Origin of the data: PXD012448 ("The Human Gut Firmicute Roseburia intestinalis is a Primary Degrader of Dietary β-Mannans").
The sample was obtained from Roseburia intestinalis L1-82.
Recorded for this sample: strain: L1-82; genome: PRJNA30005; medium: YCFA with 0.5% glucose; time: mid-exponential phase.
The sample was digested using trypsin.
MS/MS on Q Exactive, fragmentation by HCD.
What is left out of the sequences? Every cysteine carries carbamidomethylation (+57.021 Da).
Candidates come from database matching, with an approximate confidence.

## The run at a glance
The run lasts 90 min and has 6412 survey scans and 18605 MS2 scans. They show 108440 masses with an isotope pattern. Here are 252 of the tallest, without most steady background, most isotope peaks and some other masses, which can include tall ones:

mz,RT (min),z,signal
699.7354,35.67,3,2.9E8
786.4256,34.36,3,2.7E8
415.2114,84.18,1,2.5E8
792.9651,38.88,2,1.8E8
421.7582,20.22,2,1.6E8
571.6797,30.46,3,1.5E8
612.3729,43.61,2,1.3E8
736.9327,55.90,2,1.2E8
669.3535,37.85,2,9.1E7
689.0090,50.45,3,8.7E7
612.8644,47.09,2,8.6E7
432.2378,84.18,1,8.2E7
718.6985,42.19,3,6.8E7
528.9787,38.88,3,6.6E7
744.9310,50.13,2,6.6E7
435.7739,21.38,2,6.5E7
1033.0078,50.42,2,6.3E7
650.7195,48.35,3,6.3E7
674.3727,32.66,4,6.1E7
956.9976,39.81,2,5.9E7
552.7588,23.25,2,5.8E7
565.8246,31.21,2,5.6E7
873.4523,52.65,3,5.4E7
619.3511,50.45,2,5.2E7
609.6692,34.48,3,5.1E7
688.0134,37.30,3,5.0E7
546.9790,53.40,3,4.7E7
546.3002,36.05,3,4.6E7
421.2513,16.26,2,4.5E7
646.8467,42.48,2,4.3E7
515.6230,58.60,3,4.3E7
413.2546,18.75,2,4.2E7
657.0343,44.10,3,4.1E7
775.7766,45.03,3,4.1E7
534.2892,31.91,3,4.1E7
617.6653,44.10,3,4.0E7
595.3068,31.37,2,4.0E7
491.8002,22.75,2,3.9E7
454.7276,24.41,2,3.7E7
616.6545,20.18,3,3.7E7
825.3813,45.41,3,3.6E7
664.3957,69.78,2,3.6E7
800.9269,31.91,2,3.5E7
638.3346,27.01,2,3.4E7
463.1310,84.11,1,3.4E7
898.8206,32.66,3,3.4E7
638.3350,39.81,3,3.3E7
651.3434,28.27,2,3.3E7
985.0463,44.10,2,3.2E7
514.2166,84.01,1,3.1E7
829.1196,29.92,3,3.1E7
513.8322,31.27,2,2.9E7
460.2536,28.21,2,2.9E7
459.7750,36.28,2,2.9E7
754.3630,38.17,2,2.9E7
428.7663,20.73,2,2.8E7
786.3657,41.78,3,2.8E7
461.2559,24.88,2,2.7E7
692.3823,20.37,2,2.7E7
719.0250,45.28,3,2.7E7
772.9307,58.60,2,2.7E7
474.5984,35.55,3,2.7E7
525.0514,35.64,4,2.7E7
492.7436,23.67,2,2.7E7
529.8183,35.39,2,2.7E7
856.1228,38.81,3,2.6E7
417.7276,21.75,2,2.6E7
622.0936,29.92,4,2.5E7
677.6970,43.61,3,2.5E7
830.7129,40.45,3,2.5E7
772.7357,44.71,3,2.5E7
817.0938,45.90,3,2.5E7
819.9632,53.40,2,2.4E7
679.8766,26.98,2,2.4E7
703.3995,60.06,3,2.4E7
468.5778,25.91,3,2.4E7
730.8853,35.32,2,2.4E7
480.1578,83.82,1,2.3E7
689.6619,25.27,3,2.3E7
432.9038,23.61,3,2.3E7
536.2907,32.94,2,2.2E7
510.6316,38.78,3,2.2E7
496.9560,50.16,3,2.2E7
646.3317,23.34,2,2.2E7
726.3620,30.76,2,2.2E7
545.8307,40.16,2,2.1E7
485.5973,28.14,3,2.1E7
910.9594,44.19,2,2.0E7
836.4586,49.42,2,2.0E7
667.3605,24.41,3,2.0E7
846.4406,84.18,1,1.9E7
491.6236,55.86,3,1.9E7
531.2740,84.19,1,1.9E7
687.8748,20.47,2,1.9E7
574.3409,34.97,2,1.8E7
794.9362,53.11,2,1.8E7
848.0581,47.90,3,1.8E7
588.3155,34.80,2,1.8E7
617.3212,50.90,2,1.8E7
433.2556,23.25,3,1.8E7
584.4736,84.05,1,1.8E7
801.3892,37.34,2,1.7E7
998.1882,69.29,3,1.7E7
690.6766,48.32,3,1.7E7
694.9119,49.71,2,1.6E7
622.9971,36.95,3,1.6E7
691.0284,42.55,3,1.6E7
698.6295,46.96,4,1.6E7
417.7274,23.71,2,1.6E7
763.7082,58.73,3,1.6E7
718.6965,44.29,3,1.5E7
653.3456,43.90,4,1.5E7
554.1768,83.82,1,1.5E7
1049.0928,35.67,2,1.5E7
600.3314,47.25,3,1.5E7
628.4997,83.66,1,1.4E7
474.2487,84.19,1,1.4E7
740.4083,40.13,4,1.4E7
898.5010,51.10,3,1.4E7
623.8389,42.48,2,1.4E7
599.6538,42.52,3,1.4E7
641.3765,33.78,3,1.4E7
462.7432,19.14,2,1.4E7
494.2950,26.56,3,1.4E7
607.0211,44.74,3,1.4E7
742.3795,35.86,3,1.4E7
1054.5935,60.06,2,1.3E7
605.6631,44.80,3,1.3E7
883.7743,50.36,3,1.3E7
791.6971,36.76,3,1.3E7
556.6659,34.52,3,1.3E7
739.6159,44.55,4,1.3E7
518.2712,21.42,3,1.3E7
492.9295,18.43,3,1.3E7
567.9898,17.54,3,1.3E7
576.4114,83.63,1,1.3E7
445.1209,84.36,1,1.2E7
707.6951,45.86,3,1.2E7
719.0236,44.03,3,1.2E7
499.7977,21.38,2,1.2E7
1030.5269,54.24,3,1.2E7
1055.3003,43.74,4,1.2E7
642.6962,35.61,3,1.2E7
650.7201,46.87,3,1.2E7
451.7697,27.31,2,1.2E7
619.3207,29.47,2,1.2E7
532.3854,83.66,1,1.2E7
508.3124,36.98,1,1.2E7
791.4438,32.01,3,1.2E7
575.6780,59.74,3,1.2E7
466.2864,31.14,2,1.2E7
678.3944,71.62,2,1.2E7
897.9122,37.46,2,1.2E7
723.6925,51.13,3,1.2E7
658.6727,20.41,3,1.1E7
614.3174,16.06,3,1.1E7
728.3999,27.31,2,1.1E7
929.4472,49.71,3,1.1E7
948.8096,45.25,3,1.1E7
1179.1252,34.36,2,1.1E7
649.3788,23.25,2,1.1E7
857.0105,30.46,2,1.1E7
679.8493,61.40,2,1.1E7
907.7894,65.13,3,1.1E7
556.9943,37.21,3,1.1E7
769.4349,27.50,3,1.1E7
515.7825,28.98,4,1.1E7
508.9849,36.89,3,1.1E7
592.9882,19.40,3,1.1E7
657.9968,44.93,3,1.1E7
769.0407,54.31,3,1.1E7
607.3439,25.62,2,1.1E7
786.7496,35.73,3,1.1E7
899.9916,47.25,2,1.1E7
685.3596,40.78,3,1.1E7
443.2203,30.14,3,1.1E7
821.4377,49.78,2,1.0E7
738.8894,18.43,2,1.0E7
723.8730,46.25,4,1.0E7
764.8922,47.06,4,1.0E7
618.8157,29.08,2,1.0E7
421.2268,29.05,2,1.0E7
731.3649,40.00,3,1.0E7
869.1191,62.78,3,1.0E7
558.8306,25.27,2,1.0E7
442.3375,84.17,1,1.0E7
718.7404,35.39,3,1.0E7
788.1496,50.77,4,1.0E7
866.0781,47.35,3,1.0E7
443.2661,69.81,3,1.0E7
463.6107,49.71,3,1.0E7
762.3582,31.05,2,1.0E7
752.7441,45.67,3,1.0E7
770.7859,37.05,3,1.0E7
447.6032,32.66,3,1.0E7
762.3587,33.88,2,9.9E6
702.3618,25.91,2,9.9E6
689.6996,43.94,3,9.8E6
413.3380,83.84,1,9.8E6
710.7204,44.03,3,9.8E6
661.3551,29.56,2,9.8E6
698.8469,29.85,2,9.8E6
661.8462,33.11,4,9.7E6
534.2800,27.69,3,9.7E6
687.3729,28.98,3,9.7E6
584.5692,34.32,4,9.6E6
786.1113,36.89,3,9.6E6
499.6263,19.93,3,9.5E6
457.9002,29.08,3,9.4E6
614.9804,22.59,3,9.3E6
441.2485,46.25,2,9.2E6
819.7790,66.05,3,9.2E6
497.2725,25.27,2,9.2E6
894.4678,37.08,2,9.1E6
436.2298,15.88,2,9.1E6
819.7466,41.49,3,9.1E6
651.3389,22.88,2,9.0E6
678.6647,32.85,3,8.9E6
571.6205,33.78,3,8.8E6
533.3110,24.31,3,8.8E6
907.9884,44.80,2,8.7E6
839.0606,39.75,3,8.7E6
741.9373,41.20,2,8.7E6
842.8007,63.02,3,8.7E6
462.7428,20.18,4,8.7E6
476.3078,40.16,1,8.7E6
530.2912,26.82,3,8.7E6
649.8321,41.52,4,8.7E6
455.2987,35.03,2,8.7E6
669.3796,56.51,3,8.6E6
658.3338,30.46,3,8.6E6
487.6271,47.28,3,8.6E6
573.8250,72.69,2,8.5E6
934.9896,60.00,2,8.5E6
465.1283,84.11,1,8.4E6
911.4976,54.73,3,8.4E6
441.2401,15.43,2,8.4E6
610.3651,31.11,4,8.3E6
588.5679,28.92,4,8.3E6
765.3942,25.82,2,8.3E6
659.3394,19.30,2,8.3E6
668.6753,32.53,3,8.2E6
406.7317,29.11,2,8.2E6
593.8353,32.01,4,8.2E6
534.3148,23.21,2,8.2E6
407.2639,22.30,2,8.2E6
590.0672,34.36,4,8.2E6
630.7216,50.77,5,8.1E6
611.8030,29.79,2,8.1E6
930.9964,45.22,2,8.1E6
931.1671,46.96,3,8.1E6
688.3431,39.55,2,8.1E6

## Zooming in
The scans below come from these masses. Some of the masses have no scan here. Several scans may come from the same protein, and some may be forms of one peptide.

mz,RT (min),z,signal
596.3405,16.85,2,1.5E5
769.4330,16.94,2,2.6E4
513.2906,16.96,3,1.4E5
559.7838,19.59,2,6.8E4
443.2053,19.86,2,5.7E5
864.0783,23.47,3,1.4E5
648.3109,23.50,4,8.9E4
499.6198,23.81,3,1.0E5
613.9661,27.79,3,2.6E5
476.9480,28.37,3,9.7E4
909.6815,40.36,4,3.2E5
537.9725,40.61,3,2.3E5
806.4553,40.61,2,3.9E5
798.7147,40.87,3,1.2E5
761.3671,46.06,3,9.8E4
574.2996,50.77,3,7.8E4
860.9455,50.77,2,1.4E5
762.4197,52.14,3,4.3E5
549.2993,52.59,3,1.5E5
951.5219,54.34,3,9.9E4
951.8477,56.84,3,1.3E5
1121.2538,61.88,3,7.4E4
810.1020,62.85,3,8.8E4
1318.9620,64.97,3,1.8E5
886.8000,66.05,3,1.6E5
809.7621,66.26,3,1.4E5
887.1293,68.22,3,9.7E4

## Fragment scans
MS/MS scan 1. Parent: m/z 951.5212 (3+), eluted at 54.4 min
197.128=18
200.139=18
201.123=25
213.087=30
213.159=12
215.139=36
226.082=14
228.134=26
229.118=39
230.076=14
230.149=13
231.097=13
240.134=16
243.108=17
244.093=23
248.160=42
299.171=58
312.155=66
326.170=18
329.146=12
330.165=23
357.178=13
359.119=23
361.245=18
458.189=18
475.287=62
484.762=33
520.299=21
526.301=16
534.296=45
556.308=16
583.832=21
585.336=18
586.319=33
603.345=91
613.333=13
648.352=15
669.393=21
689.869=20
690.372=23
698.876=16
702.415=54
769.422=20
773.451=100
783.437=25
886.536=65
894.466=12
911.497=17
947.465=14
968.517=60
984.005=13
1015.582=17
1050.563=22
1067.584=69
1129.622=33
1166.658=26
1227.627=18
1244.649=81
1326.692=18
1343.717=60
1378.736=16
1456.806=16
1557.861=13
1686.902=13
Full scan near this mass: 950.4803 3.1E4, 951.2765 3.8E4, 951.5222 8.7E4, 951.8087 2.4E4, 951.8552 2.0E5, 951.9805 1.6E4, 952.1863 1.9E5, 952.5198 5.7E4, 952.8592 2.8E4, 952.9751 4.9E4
Candidate: NAIKELNGAGVVETLVDNEIAVQNLTK, 0.99
Explained peaks:
- TL-H2O internal, 197.128
- LN-CO internal, 200.139
- VE-CO internal, 201.123
- ET-H2O internal, 213.087
- LV internal, 213.159
- TL internal, 215.139
- NE-H2O internal, 226.082
- LN internal, 228.134
- VE internal, 229.118
- DN internal, 230.076
- y2-H2O+, 230.149
- ET internal, 231.097
- QN internal, 243.108
- NE internal, 244.093
- y2+, 248.160
- b3+, 299.171
- VET-H2O internal, 312.155
- VDN internal, 329.146
- VET internal, 330.165
- ELN internal, 357.178
- DNE internal, 359.119
- y3+, 361.245
- VDNE internal, 458.189
- y4+, 475.287
- b10++, 484.762
- b11++, 534.296
- b5+, 556.308
- b12++, 583.832
- y5-H2O+, 585.336
- y5-NH3+, 586.319
- y5+, 603.345
- b13++, 648.352
- b6+, 669.393
- b14-H2O++, 689.869
- b14-H2O++ isotope, 690.372
- b14++, 698.876
- y6+, 702.415
- y7+, 773.451
- b7+, 783.437
- y8+, 886.536
- b9-NH3+, 894.466
- b9+, 911.497
- b10+, 968.517
- b19++, 984.005
- y9+, 1015.582
- b11-NH3+, 1050.563
- b11+, 1067.584
- y10+, 1129.622
- b12+, 1166.658
- y11-NH3+, 1227.627
- y11+, 1244.649
- y12-NH3+, 1326.692
- y12+, 1343.717
- b14-H2O+, 1378.736
- y13+, 1456.806
- y14+, 1557.861
- y15+, 1686.902

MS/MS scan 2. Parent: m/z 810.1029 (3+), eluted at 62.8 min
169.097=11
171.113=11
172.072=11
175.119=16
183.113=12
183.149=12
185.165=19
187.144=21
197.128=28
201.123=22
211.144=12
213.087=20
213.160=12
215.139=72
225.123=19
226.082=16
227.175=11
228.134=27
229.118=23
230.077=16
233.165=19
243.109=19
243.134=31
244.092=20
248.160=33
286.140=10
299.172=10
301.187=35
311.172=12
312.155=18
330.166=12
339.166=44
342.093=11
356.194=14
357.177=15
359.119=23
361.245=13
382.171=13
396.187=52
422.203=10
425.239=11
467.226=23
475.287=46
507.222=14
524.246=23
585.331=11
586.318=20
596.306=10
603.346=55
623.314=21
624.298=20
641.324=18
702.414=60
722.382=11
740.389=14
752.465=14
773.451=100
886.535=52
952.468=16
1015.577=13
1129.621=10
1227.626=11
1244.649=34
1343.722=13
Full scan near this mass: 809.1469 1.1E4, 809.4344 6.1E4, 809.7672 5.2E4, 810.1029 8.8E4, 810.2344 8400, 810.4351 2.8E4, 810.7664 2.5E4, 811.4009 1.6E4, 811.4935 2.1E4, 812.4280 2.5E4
Candidate: ELNGAGVVETLVDNEIAVQNLTK via the M+2 peak, 0.99
Explained peaks:
- AV internal, 171.113
- NG internal, 172.072
- LV-CO internal, 185.165
- VE-CO internal, 201.123
- LV internal, 213.160
- a2+, 215.139
- b2-H2O+, 225.123
- NE-H2O internal, 226.082
- LN internal, 228.134
- VE internal, 229.118
- DN internal, 230.077
- QN internal, 243.109
- b2+, 243.134
- NE internal, 244.092
- y2+, 248.160
- AVQ internal, 299.172
- VET-H2O internal, 312.155
- VET internal, 330.166
- b3-H2O+, 339.166
- QNL internal, 356.194
- b3+, 357.177
- DNE internal, 359.119
- y3+, 361.245
- b4-H2O+, 396.187
- b5-H2O+, 467.226
- y4+, 475.287
- b6-H2O+, 524.246
- y5-H2O+, 585.331
- y5-NH3+, 586.318
- y5+, 603.346
- b7-H2O+, 623.314
- b7-NH3+, 624.298
- b7+, 641.324
- y6+, 702.414
- b8-H2O+, 722.382
- b8+, 740.389
- y7+, 773.451
- y8+, 886.535
- b10-H2O+, 952.468
- y9+, 1015.577
- y10+, 1129.621
- y11-NH3+, 1227.626
- y11+, 1244.649
- y12+, 1343.722

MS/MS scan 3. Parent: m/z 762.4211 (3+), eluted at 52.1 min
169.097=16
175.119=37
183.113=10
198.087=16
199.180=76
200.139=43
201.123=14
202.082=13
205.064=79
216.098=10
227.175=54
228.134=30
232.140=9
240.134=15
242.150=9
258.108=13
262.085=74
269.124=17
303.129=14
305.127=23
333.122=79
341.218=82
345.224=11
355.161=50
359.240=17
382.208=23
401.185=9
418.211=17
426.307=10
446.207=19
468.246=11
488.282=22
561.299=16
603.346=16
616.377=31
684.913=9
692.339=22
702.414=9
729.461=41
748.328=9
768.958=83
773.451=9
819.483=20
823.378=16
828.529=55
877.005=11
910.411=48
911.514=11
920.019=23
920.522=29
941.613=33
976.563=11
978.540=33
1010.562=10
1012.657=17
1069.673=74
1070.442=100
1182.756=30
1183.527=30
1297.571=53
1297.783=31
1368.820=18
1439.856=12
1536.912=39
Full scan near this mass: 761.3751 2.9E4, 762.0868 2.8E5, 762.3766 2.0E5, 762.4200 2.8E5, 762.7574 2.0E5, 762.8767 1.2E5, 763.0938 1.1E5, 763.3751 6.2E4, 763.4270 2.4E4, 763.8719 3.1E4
Candidate: no reliable match

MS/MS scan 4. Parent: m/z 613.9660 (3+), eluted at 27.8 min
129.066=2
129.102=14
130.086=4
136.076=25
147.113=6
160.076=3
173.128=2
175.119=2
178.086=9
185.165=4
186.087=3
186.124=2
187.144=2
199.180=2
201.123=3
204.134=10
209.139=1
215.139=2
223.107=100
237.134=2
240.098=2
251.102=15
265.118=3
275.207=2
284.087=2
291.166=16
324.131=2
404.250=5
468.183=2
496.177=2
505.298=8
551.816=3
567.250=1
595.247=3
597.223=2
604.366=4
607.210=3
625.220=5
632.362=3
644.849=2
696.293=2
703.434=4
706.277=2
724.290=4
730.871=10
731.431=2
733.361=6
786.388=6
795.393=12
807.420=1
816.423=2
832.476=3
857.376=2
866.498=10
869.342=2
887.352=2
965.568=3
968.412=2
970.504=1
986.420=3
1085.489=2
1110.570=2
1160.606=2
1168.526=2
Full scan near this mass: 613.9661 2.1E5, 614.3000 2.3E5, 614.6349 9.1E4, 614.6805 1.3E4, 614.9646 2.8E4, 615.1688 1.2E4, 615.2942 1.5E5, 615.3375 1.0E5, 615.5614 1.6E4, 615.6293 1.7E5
Candidate: SYEGDADHVYVVTLSGK, 0.99
Explained peaks:
- y1-H2O+, 129.102
- y1-NH3+, 130.086
- immonium Y, 136.076
- y1+, 147.113
- VT-CO internal, 173.128
- y2-H2O+, 186.124
- TL-CO internal, 187.144
- VT internal, 201.123
- y2+, 204.134
- HV-CO internal, 209.139
- TL internal, 215.139
- a2+, 223.107
- HV internal, 237.134
- b2+, 251.102
- y3+, 291.166
- ADH internal, 324.131
- y4+, 404.250
- y5+, 505.298
- y10++, 551.816
- y6+, 604.366
- y12++, 644.849
- y7+, 703.434
- y14++, 730.871
- y15-H2O++, 786.388
- y15++, 795.393
- y8+, 866.498
- y9+, 965.568

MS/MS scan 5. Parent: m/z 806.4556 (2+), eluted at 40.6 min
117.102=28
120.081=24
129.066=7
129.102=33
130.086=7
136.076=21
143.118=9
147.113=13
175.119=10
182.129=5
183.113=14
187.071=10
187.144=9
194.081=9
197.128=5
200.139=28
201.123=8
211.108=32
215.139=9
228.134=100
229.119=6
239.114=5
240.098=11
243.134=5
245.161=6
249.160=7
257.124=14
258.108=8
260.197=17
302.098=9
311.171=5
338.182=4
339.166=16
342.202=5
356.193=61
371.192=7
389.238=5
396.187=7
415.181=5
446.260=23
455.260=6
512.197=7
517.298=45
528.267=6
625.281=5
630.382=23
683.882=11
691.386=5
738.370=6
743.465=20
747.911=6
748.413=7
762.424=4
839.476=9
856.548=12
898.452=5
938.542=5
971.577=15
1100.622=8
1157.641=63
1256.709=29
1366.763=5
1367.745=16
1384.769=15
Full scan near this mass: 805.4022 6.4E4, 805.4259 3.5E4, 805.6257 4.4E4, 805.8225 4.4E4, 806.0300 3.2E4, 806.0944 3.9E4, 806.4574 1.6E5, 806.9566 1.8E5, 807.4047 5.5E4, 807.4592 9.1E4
Candidate: VQQVGEDILIAGELK, 0.99
Explained peaks:
- AG internal, 129.066
- y1-H2O+, 129.102
- y1-NH3+, 130.086
- y1+, 147.113
- GE internal, 187.071
- a2+, 200.139
- DI-CO internal, 201.123
- b2-NH3+, 211.108
- EL-CO internal, 215.139
- b2+, 228.134
- DI internal, 229.119
- AGE-H2O internal, 240.098
- EL internal, 243.134
- QQ internal, 257.124
- AGE internal, 258.108
- y2+, 260.197
- GED internal, 302.098
- b3-H2O+, 338.182
- b3-NH3+, 339.166
- DIL internal, 342.202
- b3+, 356.193
- IAGE internal, 371.192
- y3+, 389.238
- GEDI internal, 415.181
- y4+, 446.260
- b4+, 455.260
- y5+, 517.298
- y6+, 630.382
- y13-H2O++, 683.882
- y7+, 743.465
- y14-H2O++, 747.911
- y14-H2O++ isotope, 748.413
- y8+, 856.548
- y9+, 971.577
- y10+, 1100.622
- y11+, 1157.641
- y12+, 1256.709
- y13-H2O+, 1366.763
- y13-NH3+, 1367.745
- y13+, 1384.769

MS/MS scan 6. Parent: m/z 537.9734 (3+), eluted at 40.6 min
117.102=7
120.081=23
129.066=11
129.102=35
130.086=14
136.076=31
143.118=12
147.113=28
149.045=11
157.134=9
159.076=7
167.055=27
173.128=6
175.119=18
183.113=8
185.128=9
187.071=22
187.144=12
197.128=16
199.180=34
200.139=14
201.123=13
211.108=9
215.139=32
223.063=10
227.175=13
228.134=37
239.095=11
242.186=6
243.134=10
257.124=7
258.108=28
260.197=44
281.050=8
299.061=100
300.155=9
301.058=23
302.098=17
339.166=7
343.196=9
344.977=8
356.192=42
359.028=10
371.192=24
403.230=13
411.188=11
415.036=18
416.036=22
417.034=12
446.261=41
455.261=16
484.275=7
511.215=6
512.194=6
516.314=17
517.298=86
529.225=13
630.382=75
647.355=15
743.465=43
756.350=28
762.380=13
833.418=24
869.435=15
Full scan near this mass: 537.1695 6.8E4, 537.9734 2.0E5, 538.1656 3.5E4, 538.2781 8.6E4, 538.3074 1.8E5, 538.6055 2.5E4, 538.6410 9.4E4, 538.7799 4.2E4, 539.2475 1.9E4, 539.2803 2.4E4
The same neutral mass as scan 5, in a different charge state and at about the same time. Recurring here: scan 5's b3+, b4+, y1+, y2+, y4+, y5+, y6+ and y7+.
Candidate: VQQVGEDILIAGELK, 0.99
Explained peaks:
- y1-H2O+, 129.102
- y1-NH3+, 130.086
- y1+, 147.113
- a2+, 200.139
- b2-NH3+, 211.108
- b2+, 228.134
- y2-H2O+, 242.186
- AGE internal, 258.108
- y2+, 260.197
- GEL internal, 300.155
- GED internal, 302.098
- b3-NH3+, 339.166
- b3+, 356.192
- IAGE internal, 371.192
- y4+, 446.261
- b4+, 455.261
- y5+, 517.298
- y6+, 630.382
- y7+, 743.465
- b7+, 756.350
- b8+, 869.435

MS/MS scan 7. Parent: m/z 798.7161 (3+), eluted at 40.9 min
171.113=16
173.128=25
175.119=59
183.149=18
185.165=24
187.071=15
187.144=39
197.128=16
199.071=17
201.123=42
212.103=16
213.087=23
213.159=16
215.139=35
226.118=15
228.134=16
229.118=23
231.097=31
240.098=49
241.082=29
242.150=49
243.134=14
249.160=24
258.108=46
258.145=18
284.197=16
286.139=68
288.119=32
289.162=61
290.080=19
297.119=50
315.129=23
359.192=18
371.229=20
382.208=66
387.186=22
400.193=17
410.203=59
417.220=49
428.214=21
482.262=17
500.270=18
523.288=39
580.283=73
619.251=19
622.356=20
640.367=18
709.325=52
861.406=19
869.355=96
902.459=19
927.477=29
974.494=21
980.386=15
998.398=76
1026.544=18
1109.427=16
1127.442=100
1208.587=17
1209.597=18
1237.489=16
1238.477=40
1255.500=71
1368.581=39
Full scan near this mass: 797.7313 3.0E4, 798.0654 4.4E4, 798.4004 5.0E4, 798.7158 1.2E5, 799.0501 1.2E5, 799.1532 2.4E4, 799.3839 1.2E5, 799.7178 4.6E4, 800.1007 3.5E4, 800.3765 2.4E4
Candidate: EQGILVTEGVLQEECEYQNR, 0.99
Explained peaks:
- GI internal, 171.113
- VT-CO internal, 173.128
- y1+, 175.119
- LV-CO internal, 185.165
- EG internal, 187.071
- VT internal, 201.123
- TE-H2O internal, 213.087
- LV internal, 213.159
- TE internal, 231.097
- b2-H2O+, 240.098
- b2-NH3+, 241.082
- LQ internal, 242.150
- b2+, 258.108
- GIL internal, 284.197
- EGV internal, 286.139
- TEG internal, 288.119
- y2+, 289.162
- EC internal, 290.080
- b3-H2O+, 297.119
- b3+, 315.129
- VTEG internal, 387.186
- y3-NH3+, 400.193
- b4-H2O+, 410.203
- y3+, 417.220
- b4+, 428.214
- b5-H2O+, 523.288
- y4+, 580.283
- y9-H2O++, 619.251
- b6-H2O+, 622.356
- b6+, 640.367
- y5+, 709.325
- y6+, 869.355
- b9+, 927.477
- y7-H2O+, 980.386
- y7+, 998.398
- b10+, 1026.544
- y8-H2O+, 1109.427
- y8+, 1127.442
- y9-H2O+, 1237.489
- y9-NH3+, 1238.477
- y9+, 1255.500
- y10+, 1368.581

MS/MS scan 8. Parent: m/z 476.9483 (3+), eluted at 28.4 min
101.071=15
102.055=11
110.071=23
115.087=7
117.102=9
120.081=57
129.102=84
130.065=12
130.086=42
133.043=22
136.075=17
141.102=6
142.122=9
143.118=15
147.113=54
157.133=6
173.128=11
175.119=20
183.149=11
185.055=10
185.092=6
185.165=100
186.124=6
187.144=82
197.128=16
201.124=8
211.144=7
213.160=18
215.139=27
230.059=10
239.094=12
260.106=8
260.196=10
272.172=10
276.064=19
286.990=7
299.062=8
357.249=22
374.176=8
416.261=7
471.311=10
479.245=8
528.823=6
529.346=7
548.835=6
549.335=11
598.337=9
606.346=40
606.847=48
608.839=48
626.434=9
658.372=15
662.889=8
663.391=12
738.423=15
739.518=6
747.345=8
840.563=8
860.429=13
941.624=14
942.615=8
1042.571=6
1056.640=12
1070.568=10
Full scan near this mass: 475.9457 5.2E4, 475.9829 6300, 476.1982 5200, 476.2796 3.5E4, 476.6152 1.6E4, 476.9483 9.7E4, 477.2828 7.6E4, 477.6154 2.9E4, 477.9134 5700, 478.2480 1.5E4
Candidate: IVCDTTLRIPLK, 0.99
Explained peaks:
- y1-H2O+, 129.102
- y1-NH3+, 130.086
- immonium C(cam), 133.043
- y1+, 147.113
- a2+, 185.165
- b2+, 213.160
- y2+, 260.196
- y3+, 357.249
- y8++, 471.311
- y9++, 528.823
- y10++, 608.839
- y5+, 626.434
- y11++, 658.372
- y6+, 739.518
- y7+, 840.563
- y9+, 1056.640

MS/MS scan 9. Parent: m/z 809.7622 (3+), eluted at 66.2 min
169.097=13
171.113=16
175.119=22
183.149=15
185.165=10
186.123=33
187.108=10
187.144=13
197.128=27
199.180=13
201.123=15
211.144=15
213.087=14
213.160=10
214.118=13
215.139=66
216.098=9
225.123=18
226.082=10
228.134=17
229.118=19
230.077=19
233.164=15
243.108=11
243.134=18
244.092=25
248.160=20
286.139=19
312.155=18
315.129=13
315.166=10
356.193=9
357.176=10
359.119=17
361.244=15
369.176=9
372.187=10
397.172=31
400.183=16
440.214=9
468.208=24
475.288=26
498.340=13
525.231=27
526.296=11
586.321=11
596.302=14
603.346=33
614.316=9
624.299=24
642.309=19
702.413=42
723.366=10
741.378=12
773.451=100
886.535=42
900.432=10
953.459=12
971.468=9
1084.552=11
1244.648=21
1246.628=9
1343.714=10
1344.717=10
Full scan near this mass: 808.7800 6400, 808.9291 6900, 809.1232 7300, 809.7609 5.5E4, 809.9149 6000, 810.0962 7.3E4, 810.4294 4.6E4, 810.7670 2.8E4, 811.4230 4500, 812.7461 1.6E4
Relative to scan 1, the neutral mass is about 425.28 Da lighter. Shared peaks include that scan's y3+, y4+, y5+, y6+, y7+, y8+, y11+ and y12+. Shifted by that mass: that scan's b11+ to 642.309 (b7+ here), b12+ to 741.378 (b8+ here).
Candidate: ELN[+0.9840]GAGVVETLVDNEIAVQNLTK, 0.80; else something else, 0.20
Explained peaks:
- AV internal, 171.113
- LV-CO internal, 185.165
- LN[+0.9840]-CO internal, 201.123
- LV internal, 213.160
- a2+, 215.139
- NE-CO internal, 216.098
- b2-H2O+, 225.123
- NE-H2O internal, 226.082
- VQ internal, 228.134
- LN[+0.9840] internal, 229.118
- DN internal, 230.077
- QN internal, 243.108
- b2+, 243.134
- NE internal, 244.092
- y2+, 248.160
- LN[+0.9840]G internal, 286.139
- QNL internal, 356.193
- NEI internal, 357.176
- DNE internal, 359.119
- y3+, 361.244
- b4-H2O+, 397.172
- b5-H2O+, 468.208
- y4+, 475.288
- b6-H2O+, 525.231
- y5-NH3+, 586.321
- y5+, 603.346
- y11-NH3++, 614.316
- b7-H2O+, 624.299
- b7+, 642.309
- y6+, 702.413
- b8-H2O+, 723.366
- b8+, 741.378
- y7+, 773.451
- y8+, 886.535
- b10-H2O+, 953.459
- b10+, 971.468
- b11+, 1084.552
- y11+, 1244.648
- y12+, 1343.714
- y12+ isotope, 1344.717

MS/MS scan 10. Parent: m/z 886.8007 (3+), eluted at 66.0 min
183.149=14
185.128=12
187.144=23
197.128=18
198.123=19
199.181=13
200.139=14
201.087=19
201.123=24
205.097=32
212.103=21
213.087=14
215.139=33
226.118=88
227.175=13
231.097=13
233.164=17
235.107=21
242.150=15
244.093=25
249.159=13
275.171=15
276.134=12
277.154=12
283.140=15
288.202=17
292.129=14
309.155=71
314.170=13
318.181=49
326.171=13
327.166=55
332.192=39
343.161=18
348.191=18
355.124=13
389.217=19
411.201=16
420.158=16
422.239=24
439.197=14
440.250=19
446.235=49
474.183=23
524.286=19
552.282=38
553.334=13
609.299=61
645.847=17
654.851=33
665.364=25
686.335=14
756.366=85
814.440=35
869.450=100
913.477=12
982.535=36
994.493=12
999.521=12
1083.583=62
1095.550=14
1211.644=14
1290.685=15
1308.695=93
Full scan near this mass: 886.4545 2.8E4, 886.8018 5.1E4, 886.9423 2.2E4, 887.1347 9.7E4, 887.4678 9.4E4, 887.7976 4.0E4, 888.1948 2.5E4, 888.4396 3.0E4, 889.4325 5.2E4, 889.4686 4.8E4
Candidate: GFIYALTEQDVLPQTILFYNGGAK, 0.99
Explained peaks:
- AL internal, 185.128
- LT-CO internal, 187.144
- LT-H2O internal, 197.128
- PQ-CO internal, 198.123
- IL-CO internal, 199.181
- y2-H2O+, 200.139
- y2-NH3+, 201.123
- b2+, 205.097
- TE-H2O internal, 213.087
- LT internal, 215.139
- PQ internal, 226.118
- IL internal, 227.175
- TE internal, 231.097
- YA internal, 235.107
- QD internal, 244.093
- IY-CO internal, 249.159
- y3+, 275.171
- IY internal, 277.154
- PQT-H2O internal, 309.155
- b3+, 318.181
- PQT internal, 327.166
- y4+, 332.192
- QDV internal, 343.161
- IYA internal, 348.191
- LPQT internal, 440.250
- y5+, 446.235
- TEQD internal, 474.183
- a5+, 524.286
- b5+, 552.282
- PQTIL internal, 553.334
- y6+, 609.299
- y12-H2O++, 645.847
- y12++, 654.851
- b6+, 665.364
- y7+, 756.366
- y8+, 869.450
- y9+, 982.535
- y10+, 1083.583
- y11+, 1211.644
- y12-H2O+, 1290.685
- y12+, 1308.695

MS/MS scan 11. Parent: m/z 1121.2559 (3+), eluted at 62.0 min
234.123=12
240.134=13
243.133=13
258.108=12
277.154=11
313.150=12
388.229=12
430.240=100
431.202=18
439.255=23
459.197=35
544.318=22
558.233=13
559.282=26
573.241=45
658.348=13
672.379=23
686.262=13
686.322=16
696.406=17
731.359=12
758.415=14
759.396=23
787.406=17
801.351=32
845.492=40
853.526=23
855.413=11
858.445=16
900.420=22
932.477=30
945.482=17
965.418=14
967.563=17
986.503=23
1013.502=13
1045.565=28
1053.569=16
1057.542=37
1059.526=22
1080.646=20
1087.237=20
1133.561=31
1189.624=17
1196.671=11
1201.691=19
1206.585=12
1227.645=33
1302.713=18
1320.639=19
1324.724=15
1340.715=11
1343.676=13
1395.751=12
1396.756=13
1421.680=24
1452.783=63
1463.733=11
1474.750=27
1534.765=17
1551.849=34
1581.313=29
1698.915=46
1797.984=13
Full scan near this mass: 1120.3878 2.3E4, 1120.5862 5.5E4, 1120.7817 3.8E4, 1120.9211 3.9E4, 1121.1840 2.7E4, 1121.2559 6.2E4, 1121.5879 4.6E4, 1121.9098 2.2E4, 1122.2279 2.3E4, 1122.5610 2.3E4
Candidate: TPPCTQAVIEAGISHVFVGAEDINPLVAGAGIR via the M+2 peak, 0.90
Explained peaks:
- EAG internal, 258.108
- y6+, 544.318
- PCTQA internal, 558.233
- y9+, 853.526
- b8+, 855.413
- b18-H2O++, 945.482
- y10+, 967.563
- y11+, 1080.646
- y26++, 1302.713
- b13-H2O+, 1320.639
- y13+, 1324.724
- y14+, 1395.751
- y14+ isotope, 1396.756
- y15+, 1452.783
- b29-H2O++, 1463.733
- y16+, 1551.849
- y31++, 1581.313
- y17+, 1698.915
- y18+, 1797.984

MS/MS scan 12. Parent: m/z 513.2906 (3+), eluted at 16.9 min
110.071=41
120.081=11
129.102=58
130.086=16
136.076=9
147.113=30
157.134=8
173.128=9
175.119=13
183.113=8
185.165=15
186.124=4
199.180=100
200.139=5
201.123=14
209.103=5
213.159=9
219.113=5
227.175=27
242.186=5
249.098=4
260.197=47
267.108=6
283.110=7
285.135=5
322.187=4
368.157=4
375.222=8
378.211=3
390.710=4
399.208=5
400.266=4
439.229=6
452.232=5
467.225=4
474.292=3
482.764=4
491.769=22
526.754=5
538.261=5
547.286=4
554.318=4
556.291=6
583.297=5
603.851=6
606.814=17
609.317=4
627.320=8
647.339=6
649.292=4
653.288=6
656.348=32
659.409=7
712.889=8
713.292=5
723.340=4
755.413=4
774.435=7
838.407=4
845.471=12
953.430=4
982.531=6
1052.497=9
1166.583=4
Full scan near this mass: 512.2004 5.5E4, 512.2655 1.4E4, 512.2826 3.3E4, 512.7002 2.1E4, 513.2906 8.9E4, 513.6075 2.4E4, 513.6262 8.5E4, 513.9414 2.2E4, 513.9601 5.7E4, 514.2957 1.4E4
Candidate: IIVTEHADGKVDLK, 0.99
Explained peaks:
- immonium H, 110.071
- y1-H2O+, 129.102
- y1-NH3+, 130.086
- y1+, 147.113
- VT-CO internal, 173.128
- VT-H2O internal, 183.113
- IV-CO internal, 185.165
- GK internal, 186.124
- a2+, 199.180
- VT internal, 201.123
- HA internal, 209.103
- IV internal, 213.159
- b2+, 227.175
- y2-H2O+, 242.186
- EH-H2O internal, 249.098
- y2+, 260.197
- EH internal, 267.108
- TEH internal, 368.157
- y3+, 375.222
- VTEH internal, 467.225
- y4+, 474.292
- y9-H2O++, 482.764
- y9++, 491.769
- y10-H2O++, 547.286
- y10++, 556.291
- y11++, 606.814
- y12-H2O++, 647.339
- y12++, 656.348
- y6+, 659.409
- y13++, 712.889
- y7+, 774.435
- y8+, 845.471
- y9+, 982.531

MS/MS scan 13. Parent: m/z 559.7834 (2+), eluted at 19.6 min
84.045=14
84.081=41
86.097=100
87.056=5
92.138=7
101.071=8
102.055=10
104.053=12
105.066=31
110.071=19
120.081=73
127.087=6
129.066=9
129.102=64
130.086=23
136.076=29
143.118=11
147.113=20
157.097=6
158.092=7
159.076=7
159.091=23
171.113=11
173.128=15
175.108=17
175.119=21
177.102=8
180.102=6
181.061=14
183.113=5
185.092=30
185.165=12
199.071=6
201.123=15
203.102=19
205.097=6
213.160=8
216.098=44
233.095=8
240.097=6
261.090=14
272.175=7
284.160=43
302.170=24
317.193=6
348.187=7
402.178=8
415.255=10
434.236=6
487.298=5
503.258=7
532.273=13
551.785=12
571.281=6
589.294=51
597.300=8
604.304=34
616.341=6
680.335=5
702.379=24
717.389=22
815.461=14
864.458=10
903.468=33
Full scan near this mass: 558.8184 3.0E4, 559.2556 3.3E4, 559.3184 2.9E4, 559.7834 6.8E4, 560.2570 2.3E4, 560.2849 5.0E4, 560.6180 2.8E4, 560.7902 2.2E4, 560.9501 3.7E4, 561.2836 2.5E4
Candidate: SQWITGEAAR, 0.99
Explained peaks:
- immonium E-H2O, 84.045
- immonium L/I, 86.097
- immonium Q, 101.071
- immonium E, 102.055
- y1-NH3+, 158.092
- immonium W, 159.091
- y1+, 175.119
- b2-NH3+, 199.071
- b2+, 216.098
- y3+, 317.193
- b3+, 402.178
- y5+, 503.258
- y6+, 604.304
- y7+, 717.389
- y8+, 903.468

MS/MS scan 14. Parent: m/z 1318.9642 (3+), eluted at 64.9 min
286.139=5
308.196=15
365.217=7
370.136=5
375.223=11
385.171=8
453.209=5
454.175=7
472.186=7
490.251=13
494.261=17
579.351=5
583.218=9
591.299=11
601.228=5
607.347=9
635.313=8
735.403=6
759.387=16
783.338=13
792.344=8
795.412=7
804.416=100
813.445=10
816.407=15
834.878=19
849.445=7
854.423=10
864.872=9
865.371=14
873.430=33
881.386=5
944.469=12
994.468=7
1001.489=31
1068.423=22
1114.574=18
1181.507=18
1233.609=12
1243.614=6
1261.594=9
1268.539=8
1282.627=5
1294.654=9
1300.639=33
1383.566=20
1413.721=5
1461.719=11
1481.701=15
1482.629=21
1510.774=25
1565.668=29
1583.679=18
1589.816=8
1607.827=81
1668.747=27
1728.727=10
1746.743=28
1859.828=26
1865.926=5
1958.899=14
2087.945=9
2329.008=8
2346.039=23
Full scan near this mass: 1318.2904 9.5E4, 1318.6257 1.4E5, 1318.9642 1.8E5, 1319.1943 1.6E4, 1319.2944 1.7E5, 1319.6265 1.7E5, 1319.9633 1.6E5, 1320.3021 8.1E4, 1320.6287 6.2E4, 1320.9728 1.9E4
Candidate: no confident match

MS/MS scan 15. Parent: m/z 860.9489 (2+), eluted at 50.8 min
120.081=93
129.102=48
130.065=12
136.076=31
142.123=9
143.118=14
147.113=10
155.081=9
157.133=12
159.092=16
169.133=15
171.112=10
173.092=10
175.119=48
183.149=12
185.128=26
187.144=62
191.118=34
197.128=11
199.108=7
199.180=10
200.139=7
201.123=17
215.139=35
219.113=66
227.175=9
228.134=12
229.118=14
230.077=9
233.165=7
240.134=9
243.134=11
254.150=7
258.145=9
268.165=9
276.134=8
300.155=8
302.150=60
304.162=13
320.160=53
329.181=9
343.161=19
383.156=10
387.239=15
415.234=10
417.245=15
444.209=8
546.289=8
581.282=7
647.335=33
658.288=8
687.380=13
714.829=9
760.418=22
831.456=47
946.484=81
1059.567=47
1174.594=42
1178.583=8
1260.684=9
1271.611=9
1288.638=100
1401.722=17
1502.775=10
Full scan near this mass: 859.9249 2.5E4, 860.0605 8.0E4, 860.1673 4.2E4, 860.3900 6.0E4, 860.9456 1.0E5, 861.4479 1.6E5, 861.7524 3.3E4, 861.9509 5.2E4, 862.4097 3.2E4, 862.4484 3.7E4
Candidate: FATINDIDAITELER, 0.99
Explained peaks:
- immonium F, 120.081
- AT-H2O internal, 155.081
- AI-CO internal, 157.133
- AT internal, 173.092
- y1+, 175.119
- AI internal, 185.128
- TI-CO internal, 187.144
- a2+, 191.118
- TI-H2O internal, 197.128
- IN-CO internal, 200.139
- DI-CO internal, 201.123
- TI internal, 215.139
- b2+, 219.113
- IN internal, 228.134
- DI internal, 229.118
- ND internal, 230.077
- EL internal, 243.134
- IDA internal, 300.155
- b3-H2O+, 302.150
- y2+, 304.162
- b3+, 320.160
- TIN internal, 329.181
- IND internal, 343.161
- b4-H2O+, 415.234
- y3+, 417.245
- TIND internal, 444.209
- y4+, 546.289
- y5+, 647.335
- y6+, 760.418
- y7+, 831.456
- y8+, 946.484
- y9+, 1059.567
- y10+, 1174.594
- y11-NH3+, 1271.611
- y11+, 1288.638
- y12+, 1401.722
- y13+, 1502.775

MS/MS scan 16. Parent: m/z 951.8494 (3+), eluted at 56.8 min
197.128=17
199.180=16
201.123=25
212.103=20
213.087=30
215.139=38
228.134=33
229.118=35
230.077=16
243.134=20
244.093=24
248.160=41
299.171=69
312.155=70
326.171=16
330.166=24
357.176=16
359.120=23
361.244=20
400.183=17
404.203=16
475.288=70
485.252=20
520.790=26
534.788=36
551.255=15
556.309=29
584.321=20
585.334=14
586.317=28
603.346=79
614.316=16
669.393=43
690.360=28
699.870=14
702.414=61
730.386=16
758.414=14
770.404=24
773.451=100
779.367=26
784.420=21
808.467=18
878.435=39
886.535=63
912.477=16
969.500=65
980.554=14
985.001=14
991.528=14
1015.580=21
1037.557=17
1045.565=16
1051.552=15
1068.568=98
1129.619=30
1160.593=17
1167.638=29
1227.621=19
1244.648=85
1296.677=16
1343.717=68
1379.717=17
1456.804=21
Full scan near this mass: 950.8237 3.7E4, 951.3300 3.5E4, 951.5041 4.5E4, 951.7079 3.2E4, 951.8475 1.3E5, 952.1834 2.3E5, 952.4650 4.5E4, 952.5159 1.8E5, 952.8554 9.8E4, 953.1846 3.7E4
Against scan 1, this peptide measures about 0.98 Da heavier. Shared peaks include scan 1's y6+, y7+, y8+, y9+, y10+, y11+, y12+ and y13+. Moved by the same mass, divided by the ion's charge: scan 1's b7+ to 784.420, b9+ to 912.477, b10+ to 969.500, b10++ to 485.252, b11+ to 1068.568.
Candidate: NAIKELN[+0.9840]GAGVVETLVDNEIAVQNLTK, 0.98
Explained peaks:
- TL-H2O internal, 197.128
- LN[+0.9840]-CO internal, 201.123
- TL internal, 215.139
- VQ internal, 228.134
- LN[+0.9840] internal, 229.118
- DN internal, 230.077
- EL internal, 243.134
- NE internal, 244.093
- y2+, 248.160
- b3+, 299.171
- VET-H2O internal, 312.155
- VET internal, 330.166
- NEI internal, 357.176
- DNE internal, 359.120
- y3+, 361.244
- y4+, 475.288
- b10++, 485.252
- b11++, 534.788
- b5+, 556.309
- b12++, 584.321
- y5-H2O+, 585.334
- y5-NH3+, 586.317
- y5+, 603.346
- y11-NH3++, 614.316
- b6+, 669.393
- b14-H2O++, 690.360
- y6+, 702.414
- y7+, 773.451
- b7+, 784.420
- y8+, 886.535
- b9+, 912.477
- b10+, 969.500
- y9+, 1015.580
- b11+, 1068.568
- y10+, 1129.619
- b12+, 1167.638
- y11-NH3+, 1227.621
- y11+, 1244.648
- b13+, 1296.677
- y12+, 1343.717
- b14-H2O+, 1379.717
- y13+, 1456.804

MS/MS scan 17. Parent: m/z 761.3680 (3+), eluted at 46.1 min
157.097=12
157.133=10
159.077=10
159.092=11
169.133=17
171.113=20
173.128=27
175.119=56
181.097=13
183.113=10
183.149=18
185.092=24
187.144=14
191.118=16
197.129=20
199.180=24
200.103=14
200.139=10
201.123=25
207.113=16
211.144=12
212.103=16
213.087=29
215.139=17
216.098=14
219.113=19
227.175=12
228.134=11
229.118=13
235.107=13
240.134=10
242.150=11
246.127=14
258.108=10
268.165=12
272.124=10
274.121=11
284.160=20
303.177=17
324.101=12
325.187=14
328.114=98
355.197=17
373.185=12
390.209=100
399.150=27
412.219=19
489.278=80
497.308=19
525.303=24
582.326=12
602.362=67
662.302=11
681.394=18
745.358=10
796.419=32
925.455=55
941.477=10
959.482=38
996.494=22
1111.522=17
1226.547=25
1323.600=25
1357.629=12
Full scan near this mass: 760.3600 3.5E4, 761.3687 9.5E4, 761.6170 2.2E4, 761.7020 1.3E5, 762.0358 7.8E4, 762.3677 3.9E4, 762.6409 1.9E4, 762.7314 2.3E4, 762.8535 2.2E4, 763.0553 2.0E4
Candidate: SPVAGIGVDYPDDAYCLVSQR, 0.99
Explained peaks:
- a2+, 157.097
- PV-CO internal, 169.133
- VA internal, 171.113
- y1+, 175.119
- b2+, 185.092
- PV internal, 197.129
- AY-CO internal, 207.113
- PD internal, 213.087
- SQ internal, 216.098
- VAG internal, 228.134
- AY internal, 235.107
- AGI internal, 242.150
- CL-CO internal, 246.127
- PVA internal, 268.165
- GVD internal, 272.124
- CL internal, 274.121
- b3+, 284.160
- y2+, 303.177
- YC internal, 324.101
- PVAG internal, 325.187
- PDD internal, 328.114
- b4+, 355.197
- y3-NH3+, 373.185
- y3+, 390.209
- PDDA internal, 399.150
- b5+, 412.219
- y4+, 489.278
- a6+, 497.308
- b6+, 525.303
- b7+, 582.326
- y5+, 602.362
- y11++, 662.302
- b8+, 681.394
- b9+, 796.419
- y7+, 925.455
- b10-H2O+, 941.477
- b10+, 959.482
- y8+, 996.494
- y9+, 1111.522
- y10+, 1226.547
- y11+, 1323.600
- b14+, 1357.629

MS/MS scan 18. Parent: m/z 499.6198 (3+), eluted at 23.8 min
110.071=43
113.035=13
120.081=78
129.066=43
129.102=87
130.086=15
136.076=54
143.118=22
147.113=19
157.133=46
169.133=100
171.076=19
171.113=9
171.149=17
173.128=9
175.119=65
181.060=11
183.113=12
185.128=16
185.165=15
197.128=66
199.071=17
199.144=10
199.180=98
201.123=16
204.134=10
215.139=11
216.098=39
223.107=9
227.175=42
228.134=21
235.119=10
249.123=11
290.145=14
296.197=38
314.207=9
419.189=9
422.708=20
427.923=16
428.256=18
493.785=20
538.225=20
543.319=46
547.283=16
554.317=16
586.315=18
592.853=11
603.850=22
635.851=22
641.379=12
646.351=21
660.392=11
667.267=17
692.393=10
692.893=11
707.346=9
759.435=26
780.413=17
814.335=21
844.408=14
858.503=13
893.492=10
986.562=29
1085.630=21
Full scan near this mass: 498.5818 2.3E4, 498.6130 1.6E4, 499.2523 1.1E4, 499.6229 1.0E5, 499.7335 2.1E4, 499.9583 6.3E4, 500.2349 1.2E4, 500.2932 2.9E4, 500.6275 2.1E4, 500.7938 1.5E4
Candidate: TNPVVGAVLVKEDR, 0.99
Explained peaks:
- y1+, 175.119
- b2-NH3+, 199.071
- b2+, 216.098
- VGA internal, 228.134
- y2+, 290.145
- PVV internal, 296.197
- y3+, 419.189
- y12+++, 427.923
- y12+++ isotope, 428.256
- y9++, 493.785
- y10++, 543.319
- y4+, 547.283
- y11++, 592.853
- y12++, 641.379
- y5+, 646.351
- y6+, 759.435
- y7+, 858.503
- y9+, 986.562
- y10+, 1085.630

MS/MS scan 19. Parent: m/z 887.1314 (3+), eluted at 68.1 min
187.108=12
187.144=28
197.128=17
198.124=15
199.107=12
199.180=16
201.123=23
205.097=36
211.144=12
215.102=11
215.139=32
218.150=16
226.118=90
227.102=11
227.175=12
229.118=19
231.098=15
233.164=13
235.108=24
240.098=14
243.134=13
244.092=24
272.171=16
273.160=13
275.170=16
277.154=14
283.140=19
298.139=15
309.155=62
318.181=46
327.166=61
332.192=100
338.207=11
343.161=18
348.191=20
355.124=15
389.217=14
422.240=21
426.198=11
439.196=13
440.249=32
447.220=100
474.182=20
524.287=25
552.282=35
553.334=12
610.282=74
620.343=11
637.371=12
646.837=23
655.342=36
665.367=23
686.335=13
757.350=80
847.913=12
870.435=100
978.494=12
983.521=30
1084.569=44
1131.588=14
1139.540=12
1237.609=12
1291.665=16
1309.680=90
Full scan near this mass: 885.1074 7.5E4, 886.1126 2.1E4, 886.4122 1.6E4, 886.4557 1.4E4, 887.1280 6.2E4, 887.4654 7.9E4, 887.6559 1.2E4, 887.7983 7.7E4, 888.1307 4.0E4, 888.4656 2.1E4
Against scan 10, this peptide measures about 0.99 Da heavier. Recurring here: that scan's b2+, b3+, b5+, b6+, y3+ and y4+. Moved by the same mass: scan 10's y5+ to 447.220, y6+ to 610.282, y7+ to 757.350, y8+ to 870.435, y9+ to 983.521.
Candidate: GFIYALTEQDVLPQTILFYN[+0.9840]GGAK, 0.99
Explained peaks:
- DV-CO internal, 187.108
- LT-CO internal, 187.144
- LT-H2O internal, 197.128
- PQ-CO internal, 198.124
- IL-CO internal, 199.180
- y2-NH3+, 201.123
- b2+, 205.097
- LP internal, 211.144
- DV internal, 215.102
- LT internal, 215.139
- y2+, 218.150
- PQ internal, 226.118
- IL internal, 227.175
- TE internal, 231.098
- YA internal, 235.108
- QD internal, 244.092
- y3+, 275.170
- IY internal, 277.154
- PQT-H2O internal, 309.155
- b3+, 318.181
- PQT internal, 327.166
- y4+, 332.192
- QDV internal, 343.161
- IYA internal, 348.191
- LPQT internal, 440.249
- y5+, 447.220
- TEQD internal, 474.182
- a5+, 524.287
- b5+, 552.282
- PQTIL internal, 553.334
- y6+, 610.282
- a6+, 637.371
- y12++, 655.342
- b6+, 665.367
- y7+, 757.350
- y8+, 870.435
- y9+, 983.521
- y10+, 1084.569
- b11+, 1237.609
- y12-H2O+, 1291.665
- y12+, 1309.680

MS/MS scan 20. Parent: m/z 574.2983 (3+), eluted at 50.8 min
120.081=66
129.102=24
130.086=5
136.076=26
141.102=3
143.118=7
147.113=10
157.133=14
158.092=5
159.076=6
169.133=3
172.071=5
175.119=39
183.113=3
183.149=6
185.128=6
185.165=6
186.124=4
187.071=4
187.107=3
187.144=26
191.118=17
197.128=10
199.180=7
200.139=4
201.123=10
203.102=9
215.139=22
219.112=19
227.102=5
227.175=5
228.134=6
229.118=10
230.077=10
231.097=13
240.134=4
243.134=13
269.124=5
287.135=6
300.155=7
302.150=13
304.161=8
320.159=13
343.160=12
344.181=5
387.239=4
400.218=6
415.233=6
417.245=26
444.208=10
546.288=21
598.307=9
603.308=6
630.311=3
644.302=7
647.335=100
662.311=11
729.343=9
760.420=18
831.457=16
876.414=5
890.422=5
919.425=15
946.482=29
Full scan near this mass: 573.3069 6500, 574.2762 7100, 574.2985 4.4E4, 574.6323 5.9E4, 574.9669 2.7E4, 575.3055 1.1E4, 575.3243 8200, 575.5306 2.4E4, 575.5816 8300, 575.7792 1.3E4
Same neutral mass as scan 15, at another charge and at about the same time. The peaks in common include that scan's y1+, y2+, y3+, y4+, y5+, y6+, y7+ and y8+.
Candidate: FATINDIDAITELER, 0.99
Explained peaks:
- immonium F, 120.081
- AI-CO internal, 157.133
- y1-NH3+, 158.092
- DA-CO internal, 159.076
- y1+, 175.119
- AI internal, 185.128
- DA internal, 187.071
- TI-CO internal, 187.144
- a2+, 191.118
- TI-H2O internal, 197.128
- IN-CO internal, 200.139
- DI-CO internal, 201.123
- TE-CO internal, 203.102
- TI internal, 215.139
- b2+, 219.112
- IN internal, 228.134
- DI internal, 229.118
- ND internal, 230.077
- TE internal, 231.097
- EL internal, 243.134
- y2-NH3+, 287.135
- IDA internal, 300.155
- b3-H2O+, 302.150
- y2+, 304.161
- b3+, 320.159
- IND internal, 343.160
- ITE internal, 344.181
- y3-NH3+, 400.218
- b4-H2O+, 415.233
- y3+, 417.245
- TIND internal, 444.208
- y4+, 546.288
- y5-NH3+, 630.311
- b6-H2O+, 644.302
- y5+, 647.335
- b6+, 662.311
- y6+, 760.420
- y7+, 831.457
- b8+, 890.422
- y8+, 946.482

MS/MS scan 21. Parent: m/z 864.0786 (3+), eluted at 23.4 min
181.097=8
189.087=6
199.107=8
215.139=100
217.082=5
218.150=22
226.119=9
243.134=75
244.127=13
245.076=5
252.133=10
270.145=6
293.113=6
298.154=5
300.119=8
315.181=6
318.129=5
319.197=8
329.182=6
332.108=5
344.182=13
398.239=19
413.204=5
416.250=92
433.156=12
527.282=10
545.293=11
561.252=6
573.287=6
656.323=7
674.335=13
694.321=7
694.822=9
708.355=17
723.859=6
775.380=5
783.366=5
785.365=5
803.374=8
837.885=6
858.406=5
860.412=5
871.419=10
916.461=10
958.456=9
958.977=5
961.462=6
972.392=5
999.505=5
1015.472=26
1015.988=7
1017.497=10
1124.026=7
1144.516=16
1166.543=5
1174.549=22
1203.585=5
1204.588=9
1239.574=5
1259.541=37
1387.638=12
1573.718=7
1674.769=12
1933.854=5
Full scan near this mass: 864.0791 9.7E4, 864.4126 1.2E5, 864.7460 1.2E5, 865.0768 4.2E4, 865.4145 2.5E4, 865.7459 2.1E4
Candidate: LETSEDKITWKDEGSYYEPTAK, 0.99
Explained peaks:
- PT-H2O internal, 181.097
- TS internal, 189.087
- PT internal, 199.107
- a2+, 215.139
- SE internal, 217.082
- y2+, 218.150
- b2+, 243.134
- DK internal, 244.127
- ED internal, 245.076
- PTA-H2O internal, 252.133
- PTA internal, 270.145
- YE internal, 293.113
- ETS-H2O internal, 300.119
- WK internal, 315.181
- ETS internal, 318.129
- y3+, 319.197
- SED internal, 332.108
- b3+, 344.182
- y4-H2O+, 398.239
- b4-H2O+, 413.204
- y4+, 416.250
- TSED internal, 433.156
- y5-H2O+, 527.282
- y5+, 545.293
- y12++, 694.321
- y12++ isotope, 694.822
- y6+, 708.355
- b12++, 723.859
- a7+, 775.380
- y20+++, 783.366
- b7-H2O+, 785.365
- b7+, 803.374
- y14++, 837.885
- precursor-NH3+++, 858.406
- b15++, 860.412
- y7+, 871.419
- b8+, 916.461
- y8+, 958.456
- b9-H2O+, 999.505
- y9+, 1015.472
- y17++, 1015.988
- y19++, 1124.026
- y10+, 1144.516
- y20++, 1174.549
- b10+, 1203.585
- y11+, 1259.541
- y12+, 1387.638
- y13+, 1573.718
- y14+, 1674.769

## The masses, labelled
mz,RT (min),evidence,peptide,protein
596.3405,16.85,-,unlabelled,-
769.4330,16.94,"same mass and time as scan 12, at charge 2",IIVTEHADGKVDLK,Riboflavin biosynthesis protein RibD (A0AAQ2Z5S9)
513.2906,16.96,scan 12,IIVTEHADGKVDLK,Riboflavin biosynthesis protein RibD (A0AAQ2Z5S9)
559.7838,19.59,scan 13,SQWITGEAAR,Riboflavin biosynthesis protein RibD (A0AAQ2Z5S9)
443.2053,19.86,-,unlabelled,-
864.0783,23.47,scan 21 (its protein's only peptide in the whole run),LETSEDKITWKDEGSYYEPTAK,Fibronectin type III domain protein (C7GAP3) (rests on one peptide)
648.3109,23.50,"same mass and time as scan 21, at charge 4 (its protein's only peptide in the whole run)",LETSEDKITWKDEGSYYEPTAK,Fibronectin type III domain protein (C7GAP3) (rests on one peptide)
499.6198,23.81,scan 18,TNPVVGAVLVKEDR,Riboflavin biosynthesis protein RibD (A0AAQ2Z5S9)
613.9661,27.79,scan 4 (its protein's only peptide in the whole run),SYEGDADHVYVVTLSGK,"EDD domain protein, DegV family (C7GDS7) (rests on one peptide)"
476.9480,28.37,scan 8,IVCDTTLRIPLK,Riboflavin biosynthesis protein RibD (A0AAQ2Z5S9)
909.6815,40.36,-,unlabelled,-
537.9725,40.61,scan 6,VQQVGEDILIAGELK,Riboflavin biosynthesis protein RibD (A0AAQ2Z5S9)
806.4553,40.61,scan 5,VQQVGEDILIAGELK,Riboflavin biosynthesis protein RibD (A0AAQ2Z5S9)
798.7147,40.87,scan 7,EQGILVTEGVLQEECEYQNR,Riboflavin biosynthesis protein RibD (A0AAQ2Z5S9)
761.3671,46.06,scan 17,SPVAGIGVDYPDDAYCLVSQR,Riboflavin biosynthesis protein RibD (A0AAQ2Z5S9)
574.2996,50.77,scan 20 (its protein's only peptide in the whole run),FATINDIDAITELER,"Acetyltransferase, GNAT family (C7G710) (rests on one peptide)"
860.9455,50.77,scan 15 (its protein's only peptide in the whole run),FATINDIDAITELER,"Acetyltransferase, GNAT family (C7G710) (rests on one peptide)"
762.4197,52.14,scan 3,unlabelled,-
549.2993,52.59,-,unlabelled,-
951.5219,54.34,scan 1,NAIKELNGAGVVETLVDNEIAVQNLTK,yedF
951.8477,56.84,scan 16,NAIKELN[+0.9840]GAGVVETLVDNEIAVQNLTK,yedF
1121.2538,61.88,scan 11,TPPCTQAVIEAGISHVFVGAEDINPLVAGAGIR via the M+2 peak,Riboflavin biosynthesis protein RibD (A0AAQ2Z5S9)
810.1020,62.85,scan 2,ELNGAGVVETLVDNEIAVQNLTK via the M+2 peak,yedF
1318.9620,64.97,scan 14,unlabelled,-
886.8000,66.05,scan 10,GFIYALTEQDVLPQTILFYNGGAK,yedF
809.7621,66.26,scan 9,ELN[+0.9840]GAGVVETLVDNEIAVQNLTK (uncertain),"yedF, if the peptide is right"
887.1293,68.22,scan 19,GFIYALTEQDVLPQTILFYN[+0.9840]GGAK,yedF

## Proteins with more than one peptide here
- Scans 1, 2, 10, 16 and 19: 3 peptides of Selenium metabolism protein YedF (yedF, C7GB18). These scans cover residues 37-63 and 145-168 of its 230 residues. Scan 9 may belong here too.
- Scans 5, 6, 7, 8, 11, 12, 13, 17 and 18: 8 peptides of Riboflavin biosynthesis protein RibD (ribD_1, A0AAQ2Z5S9). These scans cover residues 17-30, 78-110, 114-133, 165-174, 214-225, 259-272 and 323-358 of its 360 residues.